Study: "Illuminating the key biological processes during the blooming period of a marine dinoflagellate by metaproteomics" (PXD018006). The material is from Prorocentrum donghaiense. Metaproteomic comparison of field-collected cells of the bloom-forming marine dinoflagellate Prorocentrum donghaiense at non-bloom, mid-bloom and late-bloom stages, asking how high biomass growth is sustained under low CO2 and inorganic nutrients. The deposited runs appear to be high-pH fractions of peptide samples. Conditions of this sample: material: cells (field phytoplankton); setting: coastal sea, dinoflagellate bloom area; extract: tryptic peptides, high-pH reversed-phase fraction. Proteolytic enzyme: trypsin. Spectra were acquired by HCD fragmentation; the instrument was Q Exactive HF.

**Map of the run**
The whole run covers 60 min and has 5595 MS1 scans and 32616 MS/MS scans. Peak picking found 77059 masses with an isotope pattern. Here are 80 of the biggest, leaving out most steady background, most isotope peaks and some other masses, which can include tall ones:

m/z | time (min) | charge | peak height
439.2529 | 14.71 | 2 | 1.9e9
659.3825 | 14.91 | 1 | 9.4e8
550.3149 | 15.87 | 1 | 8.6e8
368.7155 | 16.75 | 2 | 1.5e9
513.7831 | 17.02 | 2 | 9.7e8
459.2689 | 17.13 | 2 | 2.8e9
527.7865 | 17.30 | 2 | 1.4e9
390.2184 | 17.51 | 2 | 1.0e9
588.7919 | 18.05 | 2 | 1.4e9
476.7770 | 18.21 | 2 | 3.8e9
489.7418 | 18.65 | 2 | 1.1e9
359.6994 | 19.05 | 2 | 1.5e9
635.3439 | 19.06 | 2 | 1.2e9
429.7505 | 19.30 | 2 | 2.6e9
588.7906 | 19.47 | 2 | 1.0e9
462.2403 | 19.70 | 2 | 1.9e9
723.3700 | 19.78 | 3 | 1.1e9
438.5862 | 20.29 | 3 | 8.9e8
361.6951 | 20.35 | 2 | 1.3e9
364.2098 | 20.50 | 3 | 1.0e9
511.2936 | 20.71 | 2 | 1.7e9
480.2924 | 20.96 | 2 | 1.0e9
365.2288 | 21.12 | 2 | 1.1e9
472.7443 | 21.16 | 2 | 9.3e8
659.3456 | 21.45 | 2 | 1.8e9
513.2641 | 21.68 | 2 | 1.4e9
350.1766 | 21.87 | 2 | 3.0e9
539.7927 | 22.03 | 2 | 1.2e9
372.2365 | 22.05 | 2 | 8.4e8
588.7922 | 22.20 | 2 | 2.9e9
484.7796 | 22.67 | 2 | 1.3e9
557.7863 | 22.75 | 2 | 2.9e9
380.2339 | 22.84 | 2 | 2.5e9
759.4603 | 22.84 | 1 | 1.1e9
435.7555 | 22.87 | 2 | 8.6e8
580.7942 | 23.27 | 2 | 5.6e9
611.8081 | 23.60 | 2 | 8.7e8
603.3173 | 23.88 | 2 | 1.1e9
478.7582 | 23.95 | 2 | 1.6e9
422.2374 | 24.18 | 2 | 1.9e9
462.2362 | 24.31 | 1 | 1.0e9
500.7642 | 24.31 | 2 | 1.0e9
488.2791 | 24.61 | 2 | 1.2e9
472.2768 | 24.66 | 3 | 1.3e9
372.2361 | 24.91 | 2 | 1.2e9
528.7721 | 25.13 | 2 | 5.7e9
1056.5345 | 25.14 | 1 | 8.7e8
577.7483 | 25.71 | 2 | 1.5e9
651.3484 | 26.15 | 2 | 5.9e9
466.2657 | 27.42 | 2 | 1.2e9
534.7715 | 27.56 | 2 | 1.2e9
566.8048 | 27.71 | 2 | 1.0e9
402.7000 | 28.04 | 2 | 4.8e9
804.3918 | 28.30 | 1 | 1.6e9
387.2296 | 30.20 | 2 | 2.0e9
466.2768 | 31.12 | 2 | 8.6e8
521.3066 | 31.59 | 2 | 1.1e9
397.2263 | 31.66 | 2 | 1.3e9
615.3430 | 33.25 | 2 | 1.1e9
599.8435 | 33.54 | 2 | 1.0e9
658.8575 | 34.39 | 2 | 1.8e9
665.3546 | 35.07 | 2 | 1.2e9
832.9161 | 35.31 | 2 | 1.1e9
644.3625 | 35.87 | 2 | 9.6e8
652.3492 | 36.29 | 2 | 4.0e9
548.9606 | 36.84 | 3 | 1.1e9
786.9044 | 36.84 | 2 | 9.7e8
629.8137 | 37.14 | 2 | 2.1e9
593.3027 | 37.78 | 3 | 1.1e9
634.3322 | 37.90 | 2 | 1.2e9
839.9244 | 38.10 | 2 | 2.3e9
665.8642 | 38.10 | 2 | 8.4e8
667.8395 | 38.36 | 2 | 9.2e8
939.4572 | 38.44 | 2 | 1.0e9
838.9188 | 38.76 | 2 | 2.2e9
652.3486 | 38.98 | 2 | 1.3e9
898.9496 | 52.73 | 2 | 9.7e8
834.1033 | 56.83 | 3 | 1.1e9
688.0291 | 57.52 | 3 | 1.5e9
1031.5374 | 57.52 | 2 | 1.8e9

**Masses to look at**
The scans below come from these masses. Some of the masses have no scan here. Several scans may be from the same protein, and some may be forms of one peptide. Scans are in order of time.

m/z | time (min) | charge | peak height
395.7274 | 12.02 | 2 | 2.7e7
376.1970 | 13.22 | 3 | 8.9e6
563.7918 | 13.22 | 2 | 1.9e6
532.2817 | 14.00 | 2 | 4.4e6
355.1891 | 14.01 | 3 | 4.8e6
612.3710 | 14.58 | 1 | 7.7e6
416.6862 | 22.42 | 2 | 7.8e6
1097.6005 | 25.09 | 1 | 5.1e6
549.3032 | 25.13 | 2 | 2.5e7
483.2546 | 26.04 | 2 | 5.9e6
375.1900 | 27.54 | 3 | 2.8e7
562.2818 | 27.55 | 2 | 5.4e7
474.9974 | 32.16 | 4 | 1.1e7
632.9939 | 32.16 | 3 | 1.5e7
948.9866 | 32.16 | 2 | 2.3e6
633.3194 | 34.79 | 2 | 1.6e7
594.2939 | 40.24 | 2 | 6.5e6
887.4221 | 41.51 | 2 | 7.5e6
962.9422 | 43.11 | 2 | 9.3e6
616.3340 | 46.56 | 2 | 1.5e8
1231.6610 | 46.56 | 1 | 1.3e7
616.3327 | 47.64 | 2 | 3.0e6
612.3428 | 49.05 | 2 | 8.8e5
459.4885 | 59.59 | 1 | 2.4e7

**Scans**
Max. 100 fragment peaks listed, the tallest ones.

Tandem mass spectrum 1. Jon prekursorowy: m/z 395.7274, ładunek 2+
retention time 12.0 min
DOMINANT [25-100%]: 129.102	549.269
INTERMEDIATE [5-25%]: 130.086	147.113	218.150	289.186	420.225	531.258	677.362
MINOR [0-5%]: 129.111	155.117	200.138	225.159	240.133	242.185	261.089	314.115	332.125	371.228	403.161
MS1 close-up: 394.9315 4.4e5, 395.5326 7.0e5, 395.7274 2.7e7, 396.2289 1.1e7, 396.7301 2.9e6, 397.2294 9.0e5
Annotated peaks:
* 147.113 = y1+ +K
* 218.150 = y2+ +A
* 289.186 = y3+ +A
* 420.225 = y4+ +M
* 549.269 = y5+ +E
* 677.362 = y6+ +K
* 242.185 = b2+ +LK
* 371.228 = b3+ +E
* 129.102 = y1-H2O+
* 130.086 = y1-NH3+
* 200.138 = y2-H2O+
* 531.258 = y5-H2O+
* 225.159 = b2-NH3+
* 261.089 = int(EM)
* 314.115 = int(EMA-H2O)
* 332.125 = int(EMA)
* 403.161 = int(EMAA)
Peptide: LKEMAAK
P(correct): 98%
From: Adenosylhomocysteinase (PCOR1329_LOCUS9639, A0ABN9Q852, Prorocentrum cordatum)

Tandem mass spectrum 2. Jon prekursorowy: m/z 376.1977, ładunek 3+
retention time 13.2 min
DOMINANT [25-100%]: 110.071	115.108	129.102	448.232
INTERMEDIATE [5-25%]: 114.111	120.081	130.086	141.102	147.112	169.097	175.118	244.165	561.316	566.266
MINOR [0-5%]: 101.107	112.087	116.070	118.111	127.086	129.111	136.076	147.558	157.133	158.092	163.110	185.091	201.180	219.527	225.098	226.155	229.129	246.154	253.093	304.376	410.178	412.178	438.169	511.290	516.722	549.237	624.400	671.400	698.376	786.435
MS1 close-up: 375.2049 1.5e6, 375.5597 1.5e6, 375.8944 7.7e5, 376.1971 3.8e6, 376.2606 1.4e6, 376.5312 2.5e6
Annotated peaks:
* 175.118 = y1+ +R
* 246.154 = y2+ +A
* 448.232 = y4+ +AM
* 561.316 = y5+ +L
* 698.376 = y6+ +H
* 566.266 = b5+
* 158.092 = y1-NH3+
* 229.129 = y2-NH3+
* 412.178 = b4-NH3+
* 549.237 = b5-NH3+
* 101.107 = a1+
* 438.169 = int(ANDH)
* 110.071 = imm(H)
* 112.087 = imm(R-NH3)
Peptide: KANDHLAMAR
P(correct): 99%
From: Uncharacterized protein (PCOR1329_LOCUS72656, A0ABN9X593, Prorocentrum cordatum)

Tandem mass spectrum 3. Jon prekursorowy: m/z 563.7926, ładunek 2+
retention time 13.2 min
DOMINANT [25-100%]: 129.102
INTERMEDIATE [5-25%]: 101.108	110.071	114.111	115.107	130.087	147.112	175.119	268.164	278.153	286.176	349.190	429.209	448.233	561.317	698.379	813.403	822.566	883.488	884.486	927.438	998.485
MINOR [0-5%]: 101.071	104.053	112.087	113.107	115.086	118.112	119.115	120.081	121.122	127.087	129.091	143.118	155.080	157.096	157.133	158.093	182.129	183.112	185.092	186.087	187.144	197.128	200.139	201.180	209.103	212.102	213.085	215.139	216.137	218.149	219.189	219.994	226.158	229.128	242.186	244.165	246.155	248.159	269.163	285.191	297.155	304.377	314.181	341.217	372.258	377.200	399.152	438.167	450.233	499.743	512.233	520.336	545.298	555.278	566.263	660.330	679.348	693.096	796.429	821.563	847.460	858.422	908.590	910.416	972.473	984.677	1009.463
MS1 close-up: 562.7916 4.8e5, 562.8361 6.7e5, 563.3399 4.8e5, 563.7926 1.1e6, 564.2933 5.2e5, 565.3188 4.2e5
The same neutral mass as scan 2, at another charge and at about the same time. The peaks in common include that scan's b5+, y1+, y2+, y4+, y5+ and y6+.
Annotated peaks:
* 175.119 = y1+ +R
* 246.155 = y2+ +A
* 377.200 = y3+ +M
* 448.233 = y4+ +A
* 561.317 = y5+ +L
* 698.379 = y6+ +H
* 813.403 = y7+ +D
* 927.438 = y8+ +N
* 998.485 = y9+ +A
* 499.743 = y9++
* 200.139 = b2+ +KA
* 314.181 = b3+ +N
* 429.209 = b4+ +D
* 566.263 = b5+ +H
* 679.348 = b6+ +L
* 158.093 = y1-NH3+
* 229.128 = y2-NH3+
* 910.416 = y8-NH3+
* 182.129 = b2-H2O+
* 183.112 = b2-NH3+
* 297.155 = b3-NH3+
* 101.108 = a1+
* 555.278 = p-NH3++
* 104.053 = imm(M)
* 110.071 = imm(H)
* 112.087 = imm(R-NH3)
Peptide: KANDHLAMAR
P(correct): 99%
From: Uncharacterized protein (PCOR1329_LOCUS72656, A0ABN9X593, Prorocentrum cordatum)

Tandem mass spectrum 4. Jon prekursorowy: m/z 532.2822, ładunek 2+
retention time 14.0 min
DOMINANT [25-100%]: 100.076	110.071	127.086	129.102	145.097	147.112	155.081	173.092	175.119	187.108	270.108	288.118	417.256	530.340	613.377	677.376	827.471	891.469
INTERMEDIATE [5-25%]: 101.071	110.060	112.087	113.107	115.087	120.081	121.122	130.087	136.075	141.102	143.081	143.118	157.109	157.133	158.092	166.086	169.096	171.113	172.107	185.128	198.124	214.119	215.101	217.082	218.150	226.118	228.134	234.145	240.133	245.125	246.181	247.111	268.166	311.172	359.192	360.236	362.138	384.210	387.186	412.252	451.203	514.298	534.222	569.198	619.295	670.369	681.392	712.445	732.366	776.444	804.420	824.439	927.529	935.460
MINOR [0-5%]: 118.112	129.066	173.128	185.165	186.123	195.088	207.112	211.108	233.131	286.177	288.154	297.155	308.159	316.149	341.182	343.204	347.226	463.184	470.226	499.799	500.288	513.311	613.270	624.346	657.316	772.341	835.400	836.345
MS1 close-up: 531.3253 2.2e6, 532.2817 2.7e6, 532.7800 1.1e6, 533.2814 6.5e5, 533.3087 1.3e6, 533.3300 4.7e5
Annotated peaks:
* 175.119 = y1+ +R
* 360.236 = y3+ +GK
* 417.256 = y4+ +G
* 530.340 = y5+ +I
* 677.376 = y6+ +M(ox)
* 776.444 = y7+ +V
* 891.469 = y8+ +D
* 173.092 = b2+ +AT
* 288.118 = b3+ +D
* 387.186 = b4+ +V
* 534.222 = b5+ +M(ox)
* 157.109 = y1-H2O+
* 158.092 = y1-NH3+
* 343.204 = y3-NH3+
* 513.311 = y5-NH3+
* 613.377 = y6-CH4SO+
* 712.445 = y7-CH4SO+
* 827.471 = y8-CH4SO+
* 155.081 = b2-H2O+
* 270.108 = b3-H2O+
* 470.226 = b5-CH4SO+
* 145.097 = a2+
* 359.192 = a4+
* 143.118 = int(IG-CO)
* 171.113 = int(IG)
* 186.123 = int(GK)
* 187.108 = int(DV-CO)
* 215.101 = int(DV)
* 217.082 = int(TD)
* 228.134 = int(IGG)
* 247.111 = int(VM(ox))
* 316.149 = int(TDV)
* 362.138 = int(DVM(ox))
* 463.184 = int(TDVM(ox))
* 112.087 = imm(R-NH3)
Peptide: ATDVM(ox)IGGKR
P(correct): 99%
From: Adenosylhomocysteinase (PCOR1329_LOCUS9639, A0ABN9Q852, Prorocentrum cordatum)

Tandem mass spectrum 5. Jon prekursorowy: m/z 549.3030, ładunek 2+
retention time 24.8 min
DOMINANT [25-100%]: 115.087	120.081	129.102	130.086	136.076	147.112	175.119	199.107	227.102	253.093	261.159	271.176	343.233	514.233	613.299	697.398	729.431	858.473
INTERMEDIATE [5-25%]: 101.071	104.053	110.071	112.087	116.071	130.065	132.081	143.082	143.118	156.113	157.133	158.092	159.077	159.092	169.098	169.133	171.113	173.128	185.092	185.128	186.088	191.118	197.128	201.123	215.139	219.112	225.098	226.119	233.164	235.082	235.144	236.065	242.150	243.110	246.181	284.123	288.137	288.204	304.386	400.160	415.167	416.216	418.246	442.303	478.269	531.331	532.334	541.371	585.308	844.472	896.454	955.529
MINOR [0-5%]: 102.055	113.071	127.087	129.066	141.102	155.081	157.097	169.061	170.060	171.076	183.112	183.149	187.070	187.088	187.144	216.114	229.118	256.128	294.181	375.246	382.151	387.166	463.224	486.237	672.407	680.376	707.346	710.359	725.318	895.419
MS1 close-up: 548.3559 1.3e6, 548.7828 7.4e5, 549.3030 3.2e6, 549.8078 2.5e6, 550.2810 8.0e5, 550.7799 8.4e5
Annotated peaks:
* 147.112 = y1+ +K
* 246.181 = y2+ +V
* 343.233 = y3+ +P
* 442.303 = y4+ +V
* 541.371 = y5+ +V
* 672.407 = y6+ +M
* 729.431 = y7+ +G
* 858.473 = y8+ +E
* 955.529 = y9+ +P
* 478.269 = y9++
* 143.082 = b2+ +AA
* 129.102 = y1-H2O+
* 130.086 = y1-NH3+
* 115.087 = a2+
* 284.123 = int(PEG)
* 288.137 = int(GMV)
* 415.167 = int(PEGM)
* 514.233 = int(PEGMV)
* 613.299 = int(PEGMVV)
* 102.055 = imm(E)
* 104.053 = imm(M)
Peptide: AAPEGMVVPVK
P(correct): 99%
From: Nicotinamide phosphoribosyltransferase (PCOR1329_LOCUS27548, A0ABN9S8T2, Prorocentrum cordatum)

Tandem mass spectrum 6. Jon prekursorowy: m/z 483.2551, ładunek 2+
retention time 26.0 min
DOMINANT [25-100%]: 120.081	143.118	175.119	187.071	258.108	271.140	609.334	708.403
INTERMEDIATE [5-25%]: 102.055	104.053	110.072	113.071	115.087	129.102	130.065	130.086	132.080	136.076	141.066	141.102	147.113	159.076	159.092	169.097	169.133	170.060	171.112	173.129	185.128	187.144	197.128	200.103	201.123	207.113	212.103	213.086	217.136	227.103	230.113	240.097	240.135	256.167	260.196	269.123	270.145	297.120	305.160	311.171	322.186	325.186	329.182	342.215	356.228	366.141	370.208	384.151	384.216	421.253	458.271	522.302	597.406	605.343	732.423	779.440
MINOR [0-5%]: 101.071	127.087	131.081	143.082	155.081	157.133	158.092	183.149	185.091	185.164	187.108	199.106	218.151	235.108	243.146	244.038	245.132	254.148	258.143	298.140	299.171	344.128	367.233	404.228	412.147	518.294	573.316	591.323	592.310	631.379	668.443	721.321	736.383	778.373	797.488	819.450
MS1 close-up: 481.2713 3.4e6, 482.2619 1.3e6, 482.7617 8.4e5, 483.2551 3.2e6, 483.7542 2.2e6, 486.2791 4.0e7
Annotated peaks:
* 175.119 = y1+ +R
* 322.186 = y2+ +F
* 421.253 = y3+ +V
* 522.302 = y4+ +T
* 609.334 = y5+ +S
* 708.403 = y6+ +V
* 779.440 = y7+ +A
* 187.071 = b2+ +AD
* 258.108 = b3+ +A
* 158.092 = y1-NH3+
* 305.160 = y2-NH3+
* 404.228 = y3-NH3+
* 591.323 = y5-H2O+
* 592.310 = y5-NH3+
* 240.097 = b3-H2O+
* 159.076 = a2+
* 230.113 = a3+
* 240.135 = int(AVS-H2O)
* 258.143 = int(AVS)
* 120.081 = imm(F)
Peptide: ADAVSTVFR
P(correct): 99%
From: PUB domain-containing protein (PCOR1329_LOCUS16412, A0ABN9R4N2, Prorocentrum cordatum)

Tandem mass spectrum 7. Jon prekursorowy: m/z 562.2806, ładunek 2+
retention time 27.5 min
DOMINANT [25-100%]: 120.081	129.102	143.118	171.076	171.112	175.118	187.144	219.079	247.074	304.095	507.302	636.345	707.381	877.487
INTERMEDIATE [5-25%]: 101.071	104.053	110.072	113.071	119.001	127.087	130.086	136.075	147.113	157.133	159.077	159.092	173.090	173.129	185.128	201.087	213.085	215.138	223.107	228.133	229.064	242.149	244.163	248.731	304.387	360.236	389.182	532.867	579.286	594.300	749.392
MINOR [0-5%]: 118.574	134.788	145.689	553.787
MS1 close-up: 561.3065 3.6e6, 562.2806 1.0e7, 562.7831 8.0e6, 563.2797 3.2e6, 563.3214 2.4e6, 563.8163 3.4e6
Annotated peaks:
* 147.113 = y1+ +K
* 360.236 = y3+ +GR
* 507.302 = y4+ +F
* 636.345 = y5+ +E
* 707.381 = y6+ +A
* 877.487 = y8+ +GL
* 247.074 = b2+ +DM
* 304.095 = b3+ +G
* 129.102 = y1-H2O+
* 130.086 = y1-NH3+
* 229.064 = b2-H2O+
* 219.079 = a2+
* 143.118 = int(GL-CO)
* 157.133 = int(LA-CO)
* 171.112 = int(GL)
* 173.090 = int(AE-CO)
* 185.128 = int(LA)
* 201.087 = int(AE)
* 242.149 = int(GLA)
* 104.053 = imm(M)
* 120.081 = imm(F)
Peptide: DMGLAEFGRK
P(correct): 98%
From: Adenosylhomocysteinase (PCOR1329_LOCUS9639, A0ABN9Q852, Prorocentrum cordatum)

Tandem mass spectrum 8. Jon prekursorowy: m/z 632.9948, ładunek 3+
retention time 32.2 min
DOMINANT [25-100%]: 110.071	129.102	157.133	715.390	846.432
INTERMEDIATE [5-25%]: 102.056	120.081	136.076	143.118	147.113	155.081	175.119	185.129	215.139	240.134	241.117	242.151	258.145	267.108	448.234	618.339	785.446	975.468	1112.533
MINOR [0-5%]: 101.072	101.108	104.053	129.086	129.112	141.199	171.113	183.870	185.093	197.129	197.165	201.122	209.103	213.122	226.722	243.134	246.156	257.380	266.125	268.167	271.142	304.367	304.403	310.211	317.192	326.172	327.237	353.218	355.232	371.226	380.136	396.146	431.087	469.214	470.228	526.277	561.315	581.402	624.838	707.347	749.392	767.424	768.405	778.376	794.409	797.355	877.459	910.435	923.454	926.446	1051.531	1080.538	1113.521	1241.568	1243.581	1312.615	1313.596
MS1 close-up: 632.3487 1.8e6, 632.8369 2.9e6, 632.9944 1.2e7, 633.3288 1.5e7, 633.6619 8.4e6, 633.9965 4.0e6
Annotated peaks:
* 175.119 = y1+ +R
* 246.156 = y2+ +A
* 317.192 = y3+ +A
* 448.234 = y4+ +M
* 561.315 = y5+ +L
* 618.339 = y6+ +G
* 715.390 = y7+ +P
* 846.432 = y8+ +M
* 975.468 = y9+ +E
* 1112.533 = y10+ +H
* 1241.568 = y11+ +E
* 1312.615 = y12+ +A
* 258.145 = b2+ +KE
* 371.226 = b3+ +L
* 785.446 = b7+
* 1051.531 = b9+ +HE
* 526.277 = b9++
* 240.134 = b2-H2O+
* 241.117 = b2-NH3+
* 353.218 = b3-H2O+
* 767.424 = b7-H2O+
* 768.405 = b7-NH3+
* 101.108 = a1+
* 143.118 = int(GL-CO)
* 155.081 = int(PG)
* 157.133 = int(LA-CO)
* 171.113 = int(GL)
* 185.129 = int(LA)
* 197.129 = int(LT-H2O)
* 215.139 = int(LT)
* 243.134 = int(EL)
* 267.108 = int(EH)
* 268.167 = int(PGL)
* 102.056 = imm(E)
* 104.053 = imm(M)
* 110.071 = imm(H)
* 129.112 = imm(R)
Peptide: KELTLAEHEMPGLMAAR
P(correct): 99%
From: Adenosylhomocysteinase (PCOR1329_LOCUS9639, A0ABN9Q852, Prorocentrum cordatum)

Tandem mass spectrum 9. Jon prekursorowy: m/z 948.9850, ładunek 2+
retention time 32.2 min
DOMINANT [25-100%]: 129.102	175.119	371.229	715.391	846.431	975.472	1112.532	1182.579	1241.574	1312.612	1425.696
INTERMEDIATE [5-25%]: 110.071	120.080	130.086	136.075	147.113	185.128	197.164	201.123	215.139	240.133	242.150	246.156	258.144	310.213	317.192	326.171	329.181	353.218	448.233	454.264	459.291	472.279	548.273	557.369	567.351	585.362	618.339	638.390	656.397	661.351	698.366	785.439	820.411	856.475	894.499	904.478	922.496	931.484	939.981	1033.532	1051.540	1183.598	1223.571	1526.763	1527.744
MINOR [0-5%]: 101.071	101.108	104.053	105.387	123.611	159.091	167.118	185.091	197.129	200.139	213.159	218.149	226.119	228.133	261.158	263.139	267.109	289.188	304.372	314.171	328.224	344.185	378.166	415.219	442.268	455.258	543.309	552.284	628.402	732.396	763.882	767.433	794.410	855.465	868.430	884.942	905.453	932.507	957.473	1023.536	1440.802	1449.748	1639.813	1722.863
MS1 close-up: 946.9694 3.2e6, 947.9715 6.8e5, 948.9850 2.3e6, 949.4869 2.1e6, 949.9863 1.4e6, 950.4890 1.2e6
The same neutral mass as scan 8, in a different charge state and at about the same time. Recurring here: that scan's y4+, y6+, y7+, y8+, y9+, y10+, y11+ and y12+.
Annotated peaks:
* 175.119 = y1+ +R
* 246.156 = y2+ +A
* 317.192 = y3+ +A
* 448.233 = y4+ +M
* 618.339 = y6+ +GL
* 715.391 = y7+ +P
* 846.431 = y8+ +M
* 975.472 = y9+ +E
* 1112.532 = y10+ +H
* 1241.574 = y11+ +E
* 1312.612 = y12+ +A
* 1425.696 = y13+ +L
* 763.882 = y14++ +T
* 1639.813 = y15+ +L
* 820.411 = y15++
* 884.942 = y16++ +E
* 258.144 = b2+ +KE
* 371.229 = b3+ +L
* 472.279 = b4+ +T
* 585.362 = b5+ +L
* 656.397 = b6+ +A
* 785.439 = b7+ +E
* 922.496 = b8+ +H
* 1051.540 = b9+ +E
* 1182.579 = b10+ +M
* 1449.748 = b13+ +PGL
* 1722.863 = b16+ +MAA
* 698.366 = y7-NH3+
* 957.473 = y9-H2O+
* 1223.571 = y11-H2O+
* 240.133 = b2-H2O+
* 353.218 = b3-H2O+
* 454.264 = b4-H2O+
* 567.351 = b5-H2O+
* 638.390 = b6-H2O+
* 767.433 = b7-H2O+
* 904.478 = b8-H2O+
* 1033.532 = b9-H2O+
* 101.108 = a1+
* 557.369 = a5+
* 628.402 = a6+
* 894.499 = a8+
* 939.981 = p-H2O++
* 185.128 = int(LA)
* 197.129 = int(LT-H2O)
* 215.139 = int(LT)
* 267.109 = int(EH)
* 310.213 = int(LTL-H2O)
* 314.171 = int(LAE)
* 328.224 = int(LTL)
* 415.219 = int(TLAE)
* 104.053 = imm(M)
* 110.071 = imm(H)
Peptide: KELTLAEHEMPGLMAAR
P(correct): 99%
From: Adenosylhomocysteinase (PCOR1329_LOCUS9639, A0ABN9Q852, Prorocentrum cordatum)

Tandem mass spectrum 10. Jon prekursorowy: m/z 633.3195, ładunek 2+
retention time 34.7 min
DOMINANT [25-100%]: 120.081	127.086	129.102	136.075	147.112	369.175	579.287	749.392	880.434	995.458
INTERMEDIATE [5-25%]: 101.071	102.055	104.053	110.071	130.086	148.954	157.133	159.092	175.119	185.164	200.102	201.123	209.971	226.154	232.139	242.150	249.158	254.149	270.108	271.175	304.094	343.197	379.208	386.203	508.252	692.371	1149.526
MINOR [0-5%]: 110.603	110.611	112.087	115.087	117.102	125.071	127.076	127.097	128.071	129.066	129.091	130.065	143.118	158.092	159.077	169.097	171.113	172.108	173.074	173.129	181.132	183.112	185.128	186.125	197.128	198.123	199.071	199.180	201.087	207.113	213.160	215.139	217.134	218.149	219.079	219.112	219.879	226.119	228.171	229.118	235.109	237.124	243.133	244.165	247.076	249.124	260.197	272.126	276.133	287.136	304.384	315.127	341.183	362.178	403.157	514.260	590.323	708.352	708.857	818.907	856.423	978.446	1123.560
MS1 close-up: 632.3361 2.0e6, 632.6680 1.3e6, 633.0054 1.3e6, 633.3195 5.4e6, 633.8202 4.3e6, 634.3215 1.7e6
Annotated peaks:
* 175.119 = y1+ +R
* 232.139 = y2+ +G
* 379.208 = y3+ +F
* 508.252 = y4+ +E
* 579.287 = y5+ +A
* 692.371 = y6+ +L
* 749.392 = y7+ +G
* 880.434 = y8+ +M
* 995.458 = y9+ +D
* 271.175 = b2+ +VK(carb)
* 386.203 = b3+ +D
* 158.092 = y1-NH3+
* 362.178 = y3-NH3+
* 1149.526 = y10-NH3+
* 254.149 = b2-NH3+
* 369.175 = b3-NH3+
* 143.118 = int(GL-CO)
* 157.133 = int(LA-CO)
* 171.113 = int(GL)
* 185.128 = int(LA)
* 201.087 = int(AE)
* 219.079 = int(DM-CO)
* 242.150 = int(GLA)
* 247.076 = int(DM)
* 287.136 = int(K(carb)D)
* 304.094 = int(DMG)
* 102.055 = imm(E)
* 104.053 = imm(M)
* 112.087 = imm(R-NH3)
* 120.081 = imm(F)
Peptide: VK(carb)DMGLAEFGR
P(correct): 70%
Could also be: (carb)-VKDMGLAEFGR - 20%
From: Adenosylhomocysteinase (PCOR1329_LOCUS9639, A0ABN9Q852, Prorocentrum cordatum)

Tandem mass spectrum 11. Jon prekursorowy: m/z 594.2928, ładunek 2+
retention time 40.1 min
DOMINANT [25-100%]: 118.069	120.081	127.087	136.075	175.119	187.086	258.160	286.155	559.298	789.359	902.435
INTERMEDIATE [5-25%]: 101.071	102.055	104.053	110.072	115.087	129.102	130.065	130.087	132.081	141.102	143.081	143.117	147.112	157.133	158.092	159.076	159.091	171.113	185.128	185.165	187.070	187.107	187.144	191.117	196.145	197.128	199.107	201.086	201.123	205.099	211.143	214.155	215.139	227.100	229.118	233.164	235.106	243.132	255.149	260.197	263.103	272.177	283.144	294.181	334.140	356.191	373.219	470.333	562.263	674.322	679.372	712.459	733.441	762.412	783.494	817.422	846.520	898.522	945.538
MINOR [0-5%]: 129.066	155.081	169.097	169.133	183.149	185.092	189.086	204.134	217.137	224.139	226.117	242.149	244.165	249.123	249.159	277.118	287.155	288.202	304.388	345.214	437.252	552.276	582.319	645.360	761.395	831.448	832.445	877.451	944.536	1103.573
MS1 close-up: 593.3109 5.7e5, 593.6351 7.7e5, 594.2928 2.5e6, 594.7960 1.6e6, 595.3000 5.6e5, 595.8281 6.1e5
Annotated peaks:
* 175.119 = y1+ +R
* 373.219 = y3+ +PT
* 559.298 = y4+ +W
* 674.322 = y5+ +D
* 789.359 = y6+ +D
* 902.435 = y7+ +I
* 286.155 = b2+ +VW
* 158.092 = y1-NH3+
* 356.191 = y3-NH3+
* 258.160 = a2+
* 159.091 = imm(W)
Peptide: VWIDDWPTR
P(correct): 90%
From: Uncharacterized protein (PCOR1329_LOCUS41896, A0ABN9TSJ4, Prorocentrum cordatum)

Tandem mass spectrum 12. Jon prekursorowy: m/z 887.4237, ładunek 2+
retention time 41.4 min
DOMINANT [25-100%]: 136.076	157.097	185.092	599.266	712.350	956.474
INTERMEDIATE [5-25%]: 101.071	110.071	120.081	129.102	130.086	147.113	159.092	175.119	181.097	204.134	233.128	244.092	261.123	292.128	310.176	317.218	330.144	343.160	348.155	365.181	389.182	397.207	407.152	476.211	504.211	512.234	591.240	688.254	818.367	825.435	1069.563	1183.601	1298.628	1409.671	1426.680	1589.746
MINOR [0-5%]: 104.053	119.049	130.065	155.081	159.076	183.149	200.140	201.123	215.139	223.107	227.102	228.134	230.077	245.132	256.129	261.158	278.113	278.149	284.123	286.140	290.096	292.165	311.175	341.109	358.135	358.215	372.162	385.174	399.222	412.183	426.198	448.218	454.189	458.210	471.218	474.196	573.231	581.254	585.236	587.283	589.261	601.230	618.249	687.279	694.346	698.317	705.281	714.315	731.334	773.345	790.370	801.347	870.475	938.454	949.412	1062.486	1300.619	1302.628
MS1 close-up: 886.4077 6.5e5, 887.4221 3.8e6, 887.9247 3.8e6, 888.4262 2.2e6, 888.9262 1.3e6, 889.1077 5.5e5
Annotated peaks:
* 147.113 = y1+ +K
* 310.176 = y2+ +Y
* 397.207 = y3+ +S
* 512.234 = y4+ +D
* 599.266 = y5+ +S
* 712.350 = y6+ +L
* 825.435 = y7+ +L
* 956.474 = y8+ +M
* 1069.563 = y9+ +I
* 1183.601 = y10+ +N
* 1298.628 = y11+ +D
* 1426.680 = y12+ +Q
* 1589.746 = y13+ +Y
* 185.092 = b2+ +SP
* 348.155 = b3+ +Y
* 476.211 = b4+ +Q
* 591.240 = b5+ +D
* 705.281 = b6+ +N
* 818.367 = b7+ +I
* 949.412 = b8+ +M
* 1062.486 = b9+ +L
* 129.102 = y1-H2O+
* 130.086 = y1-NH3+
* 292.165 = y2-H2O+
* 581.254 = y5-H2O+
* 694.346 = y6-H2O+
* 1409.671 = y12-NH3+
* 330.144 = b3-H2O+
* 573.231 = b5-H2O+
* 688.254 = b6-NH3+
* 801.347 = b7-NH3+
* 157.097 = a2+
* 448.218 = a4+
* 790.370 = a7+
* 200.140 = int(NI-CO)
* 201.123 = int(LS)
* 228.134 = int(NI)
* 230.077 = int(DN)
* 233.128 = int(PY-CO)
* 244.092 = int(QD)
* 245.132 = int(IM)
* 261.123 = int(PY)
* 290.096 = int(SDS)
* 292.128 = int(YQ)
* 343.160 = int(DNI)
* 358.135 = int(QDN)
* 358.215 = int(IML)
* 389.182 = int(PYQ)
* 407.152 = int(YQD)
* 471.218 = int(QDNI)
* 504.211 = int(PYQD)
* 618.249 = int(PYQDN)
* 731.334 = int(PYQDNI)
* 101.071 = imm(Q)
* 104.053 = imm(M)
* 136.076 = imm(Y)
Peptide: SPYQDNIMLLSDSYK
P(correct): 99%
From: Nicotinamide phosphoribosyltransferase (PCOR1329_LOCUS27548, A0ABN9S8T2, Prorocentrum cordatum)

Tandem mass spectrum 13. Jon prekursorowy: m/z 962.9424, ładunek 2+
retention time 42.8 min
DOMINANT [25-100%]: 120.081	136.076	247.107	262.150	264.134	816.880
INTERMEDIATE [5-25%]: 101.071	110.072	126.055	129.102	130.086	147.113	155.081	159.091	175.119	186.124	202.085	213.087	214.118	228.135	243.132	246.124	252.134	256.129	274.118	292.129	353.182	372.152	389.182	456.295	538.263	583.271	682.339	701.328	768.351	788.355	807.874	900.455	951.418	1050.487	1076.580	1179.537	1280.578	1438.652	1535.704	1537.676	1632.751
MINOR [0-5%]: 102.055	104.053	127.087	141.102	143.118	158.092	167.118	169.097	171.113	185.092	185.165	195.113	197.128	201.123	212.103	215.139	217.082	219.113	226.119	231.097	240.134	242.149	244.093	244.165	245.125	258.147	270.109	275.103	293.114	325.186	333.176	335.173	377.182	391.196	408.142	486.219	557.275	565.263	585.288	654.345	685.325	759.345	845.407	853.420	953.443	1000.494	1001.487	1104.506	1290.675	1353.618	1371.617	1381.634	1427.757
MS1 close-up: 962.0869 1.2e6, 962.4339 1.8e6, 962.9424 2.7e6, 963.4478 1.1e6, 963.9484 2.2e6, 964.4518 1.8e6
Annotated peaks:
* 175.119 = y1+ +R
* 262.150 = y2+ +S
* 391.196 = y3+ +E
* 538.263 = y4+ +F
* 701.328 = y5+ +Y
* 788.355 = y6+ +S
* 951.418 = y7+ +Y
* 1050.487 = y8+ +V
* 1179.537 = y9+ +E
* 1280.578 = y10+ +T
* 1381.634 = y11+ +T
* 1438.652 = y12+ +G
* 1535.704 = y13+ +P
* 768.351 = y13++
* 1632.751 = y14+ +P
* 816.880 = y14++
* 292.129 = b2+ +QY
* 389.182 = b3+ +P
* 158.092 = y1-NH3+
* 245.125 = y2-NH3+
* 759.345 = y13-H2O++
* 807.874 = y14-H2O++
* 274.118 = b2-H2O+
* 275.103 = b2-NH3+
* 372.152 = b3-NH3+
* 101.071 = a1+
* 264.134 = a2+
* 953.443 = p-H2O++
* 127.087 = int(PG-CO)
* 155.081 = int(PG)
* 167.118 = int(PP-CO)
* 195.113 = int(PP)
* 213.087 = int(TE-H2O)
* 217.082 = int(ES)
* 231.097 = int(TE)
* 252.134 = int(PPG)
* 256.129 = int(PGT)
* 353.182 = int(PPGT)
* 486.219 = int(PGTTE)
* 583.271 = int(PPGTTE)
* 585.288 = int(PGTTEV)
* 102.055 = imm(E)
* 120.081 = imm(F)
* 136.076 = imm(Y)
Peptide: QYPPGTTEVYSYFESR with an M+1 precursor
P(correct): 99%
From: Nicotinamide phosphoribosyltransferase (PCOR1329_LOCUS27548, A0ABN9S8T2, Prorocentrum cordatum)

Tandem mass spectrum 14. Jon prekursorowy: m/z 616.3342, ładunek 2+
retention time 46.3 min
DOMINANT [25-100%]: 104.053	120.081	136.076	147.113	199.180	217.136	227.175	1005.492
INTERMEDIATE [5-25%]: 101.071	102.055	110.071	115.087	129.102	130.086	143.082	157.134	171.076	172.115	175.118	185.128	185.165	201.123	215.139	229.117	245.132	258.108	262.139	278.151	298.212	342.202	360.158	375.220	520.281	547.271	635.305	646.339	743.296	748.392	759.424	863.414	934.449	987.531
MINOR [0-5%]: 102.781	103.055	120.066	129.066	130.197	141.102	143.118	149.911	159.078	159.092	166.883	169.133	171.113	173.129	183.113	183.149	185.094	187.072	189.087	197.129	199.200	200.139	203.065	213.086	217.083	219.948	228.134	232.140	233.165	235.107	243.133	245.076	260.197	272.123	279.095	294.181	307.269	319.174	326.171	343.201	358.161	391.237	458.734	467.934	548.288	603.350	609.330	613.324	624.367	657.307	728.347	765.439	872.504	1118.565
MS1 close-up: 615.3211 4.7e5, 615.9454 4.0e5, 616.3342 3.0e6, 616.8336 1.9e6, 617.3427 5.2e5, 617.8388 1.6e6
Annotated peaks:
* 147.113 = y1+ +K
* 262.139 = y2+ +D
* 375.220 = y3+ +L
* 547.271 = y5+ +GD
* 646.339 = y6+ +V
* 759.424 = y7+ +L
* 872.504 = y8+ +L
* 987.531 = y9+ +D
* 245.132 = b2+ +ML
* 360.158 = b3+ +D
* 129.102 = y1-H2O+
* 130.086 = y1-NH3+
* 217.136 = a2+
* 272.123 = int(VGD)
* 342.202 = int(LDL)
* 104.053 = imm(M)
Peptide: MLDLLVGDLDK
P(correct): 99%
From: Uncharacterized protein (PCOR1329_LOCUS21123, A0ABN9RK78, Prorocentrum cordatum)

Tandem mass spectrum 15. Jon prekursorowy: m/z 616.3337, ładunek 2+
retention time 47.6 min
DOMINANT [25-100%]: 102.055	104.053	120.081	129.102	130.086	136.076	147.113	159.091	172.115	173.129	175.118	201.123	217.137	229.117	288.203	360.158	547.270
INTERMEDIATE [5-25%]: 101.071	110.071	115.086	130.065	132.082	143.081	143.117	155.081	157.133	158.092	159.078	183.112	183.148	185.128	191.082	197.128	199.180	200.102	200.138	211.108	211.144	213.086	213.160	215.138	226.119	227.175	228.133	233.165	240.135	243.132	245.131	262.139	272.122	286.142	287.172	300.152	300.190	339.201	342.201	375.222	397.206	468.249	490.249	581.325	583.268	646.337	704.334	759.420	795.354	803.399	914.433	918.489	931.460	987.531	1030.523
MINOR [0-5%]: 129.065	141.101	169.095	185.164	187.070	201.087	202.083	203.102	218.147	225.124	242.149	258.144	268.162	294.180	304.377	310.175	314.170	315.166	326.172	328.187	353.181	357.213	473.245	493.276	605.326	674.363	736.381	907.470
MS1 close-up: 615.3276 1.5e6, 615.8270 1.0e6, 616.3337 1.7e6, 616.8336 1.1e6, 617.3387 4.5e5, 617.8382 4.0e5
Same precursor as scan 14. Shared peaks include that scan's b3+, y1+, y2+, y3+, y5+, y6+, y7+ and y9+.
Annotated peaks:
* 147.113 = y1+ +K
* 262.139 = y2+ +D
* 375.222 = y3+ +L
* 490.249 = y4+ +D
* 547.270 = y5+ +G
* 646.337 = y6+ +V
* 759.420 = y7+ +L
* 987.531 = y9+ +DL
* 245.131 = b2+ +ML
* 360.158 = b3+ +D
* 473.245 = b4+ +L
* 129.102 = y1-H2O+
* 130.086 = y1-NH3+
* 357.213 = y3-H2O+
* 217.137 = a2+
* 272.122 = int(VGD)
* 342.201 = int(LDL)
* 104.053 = imm(M)
Peptide: MLDLLVGDLDK
P(correct): 99%
From: Uncharacterized protein (PCOR1329_LOCUS21123, A0ABN9RK78, Prorocentrum cordatum)

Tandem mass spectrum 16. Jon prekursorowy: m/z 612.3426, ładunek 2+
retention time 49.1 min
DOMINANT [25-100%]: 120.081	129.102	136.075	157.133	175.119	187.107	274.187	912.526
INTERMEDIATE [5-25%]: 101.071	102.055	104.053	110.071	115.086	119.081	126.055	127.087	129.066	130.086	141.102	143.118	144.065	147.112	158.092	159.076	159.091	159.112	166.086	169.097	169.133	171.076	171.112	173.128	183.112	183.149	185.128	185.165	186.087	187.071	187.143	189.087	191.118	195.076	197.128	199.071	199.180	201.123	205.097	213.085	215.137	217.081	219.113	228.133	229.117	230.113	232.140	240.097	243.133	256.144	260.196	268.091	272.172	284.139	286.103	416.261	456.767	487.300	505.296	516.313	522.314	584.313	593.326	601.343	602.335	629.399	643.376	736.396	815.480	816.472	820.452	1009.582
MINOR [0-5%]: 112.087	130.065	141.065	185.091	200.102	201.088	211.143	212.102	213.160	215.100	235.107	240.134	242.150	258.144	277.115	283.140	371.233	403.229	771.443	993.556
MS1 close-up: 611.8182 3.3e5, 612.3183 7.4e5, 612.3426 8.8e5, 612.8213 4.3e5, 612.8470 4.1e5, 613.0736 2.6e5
Annotated peaks:
* 175.119 = y1+ +R
* 274.187 = y2+ +V
* 403.229 = y3+ +E
* 516.313 = y4+ +L
* 629.399 = y5+ +I
* 815.480 = y6+ +W
* 912.526 = y7+ +P
* 456.767 = y7++
* 1009.582 = y8+ +P
* 505.296 = y8++
* 215.100 = b2+ +DV
* 158.092 = y1-NH3+
* 187.107 = a2+
* 102.055 = imm(E)
* 112.087 = imm(R-NH3)
* 159.091 = imm(W)
Peptide: DVPPWILEVR
P(correct): 99%
From: PDZ domain-containing protein (PCOR1329_LOCUS22628, A0ABN9RQH1, Prorocentrum cordatum)

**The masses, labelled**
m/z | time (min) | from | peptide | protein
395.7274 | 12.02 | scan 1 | LKEMAAK | Adenosylhomocysteinase (A0ABN9Q852)
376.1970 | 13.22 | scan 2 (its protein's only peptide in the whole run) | KANDHLAMAR | Uncharacterized protein (A0ABN9X593) (rests on one peptide)
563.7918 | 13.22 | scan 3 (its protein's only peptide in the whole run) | KANDHLAMAR | Uncharacterized protein (A0ABN9X593) (rests on one peptide)
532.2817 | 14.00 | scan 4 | ATDVM(ox)IGGKR | Adenosylhomocysteinase (A0ABN9Q852)
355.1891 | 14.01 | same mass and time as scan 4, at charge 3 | ATDVM(ox)IGGKR | Adenosylhomocysteinase (A0ABN9Q852)
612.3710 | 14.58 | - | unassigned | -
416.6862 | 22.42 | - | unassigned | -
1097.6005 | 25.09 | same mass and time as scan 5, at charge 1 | AAPEGMVVPVK | Nicotinamide phosphoribosyltransferase (A0ABN9S8T2)
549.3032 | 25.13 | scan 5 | AAPEGMVVPVK | Nicotinamide phosphoribosyltransferase (A0ABN9S8T2)
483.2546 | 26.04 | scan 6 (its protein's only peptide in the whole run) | ADAVSTVFR | PUB domain-containing protein (A0ABN9R4N2) (rests on one peptide)
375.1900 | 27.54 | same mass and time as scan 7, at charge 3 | DMGLAEFGRK | Adenosylhomocysteinase (A0ABN9Q852)
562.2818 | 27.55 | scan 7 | DMGLAEFGRK | Adenosylhomocysteinase (A0ABN9Q852)
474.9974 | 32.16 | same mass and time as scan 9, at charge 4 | KELTLAEHEMPGLMAAR | Adenosylhomocysteinase (A0ABN9Q852)
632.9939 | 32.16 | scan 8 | KELTLAEHEMPGLMAAR | Adenosylhomocysteinase (A0ABN9Q852)
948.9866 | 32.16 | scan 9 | KELTLAEHEMPGLMAAR | Adenosylhomocysteinase (A0ABN9Q852)
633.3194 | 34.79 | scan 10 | VK(carb)DMGLAEFGR (site uncertain) | Adenosylhomocysteinase (A0ABN9Q852)
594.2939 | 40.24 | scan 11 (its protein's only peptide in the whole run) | VWIDDWPTR | Uncharacterized protein (A0ABN9TSJ4) (rests on one peptide)
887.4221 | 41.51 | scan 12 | SPYQDNIMLLSDSYK | Nicotinamide phosphoribosyltransferase (A0ABN9S8T2)
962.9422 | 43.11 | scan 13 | QYPPGTTEVYSYFESR with an M+1 precursor | Nicotinamide phosphoribosyltransferase (A0ABN9S8T2)
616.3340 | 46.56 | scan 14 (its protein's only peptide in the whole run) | MLDLLVGDLDK | Uncharacterized protein (A0ABN9RK78) (rests on one peptide)
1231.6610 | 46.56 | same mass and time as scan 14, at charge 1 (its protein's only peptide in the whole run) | MLDLLVGDLDK | Uncharacterized protein (A0ABN9RK78) (rests on one peptide)
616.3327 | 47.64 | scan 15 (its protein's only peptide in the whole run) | MLDLLVGDLDK | Uncharacterized protein (A0ABN9RK78) (rests on one peptide)
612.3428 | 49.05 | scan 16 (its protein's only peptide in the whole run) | DVPPWILEVR | PDZ domain-containing protein (A0ABN9RQH1) (rests on one peptide)
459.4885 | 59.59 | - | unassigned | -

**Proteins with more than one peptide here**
- Scans 1, 4, 7, 8, 9 and 10: 5 peptides of Adenosylhomocysteinase (PCOR1329_LOCUS9639, A0ABN9Q852, Prorocentrum cordatum). These scans cover residues 6-33, 204-210 and 246-255 of its 474 residues.
- Scans 5, 12 and 13: 3 peptides of Nicotinamide phosphoribosyltransferase (PCOR1329_LOCUS27548, A0ABN9S8T2, Prorocentrum cordatum). These scans cover residues 32-46, 52-67 and 138-148 of its 524 residues.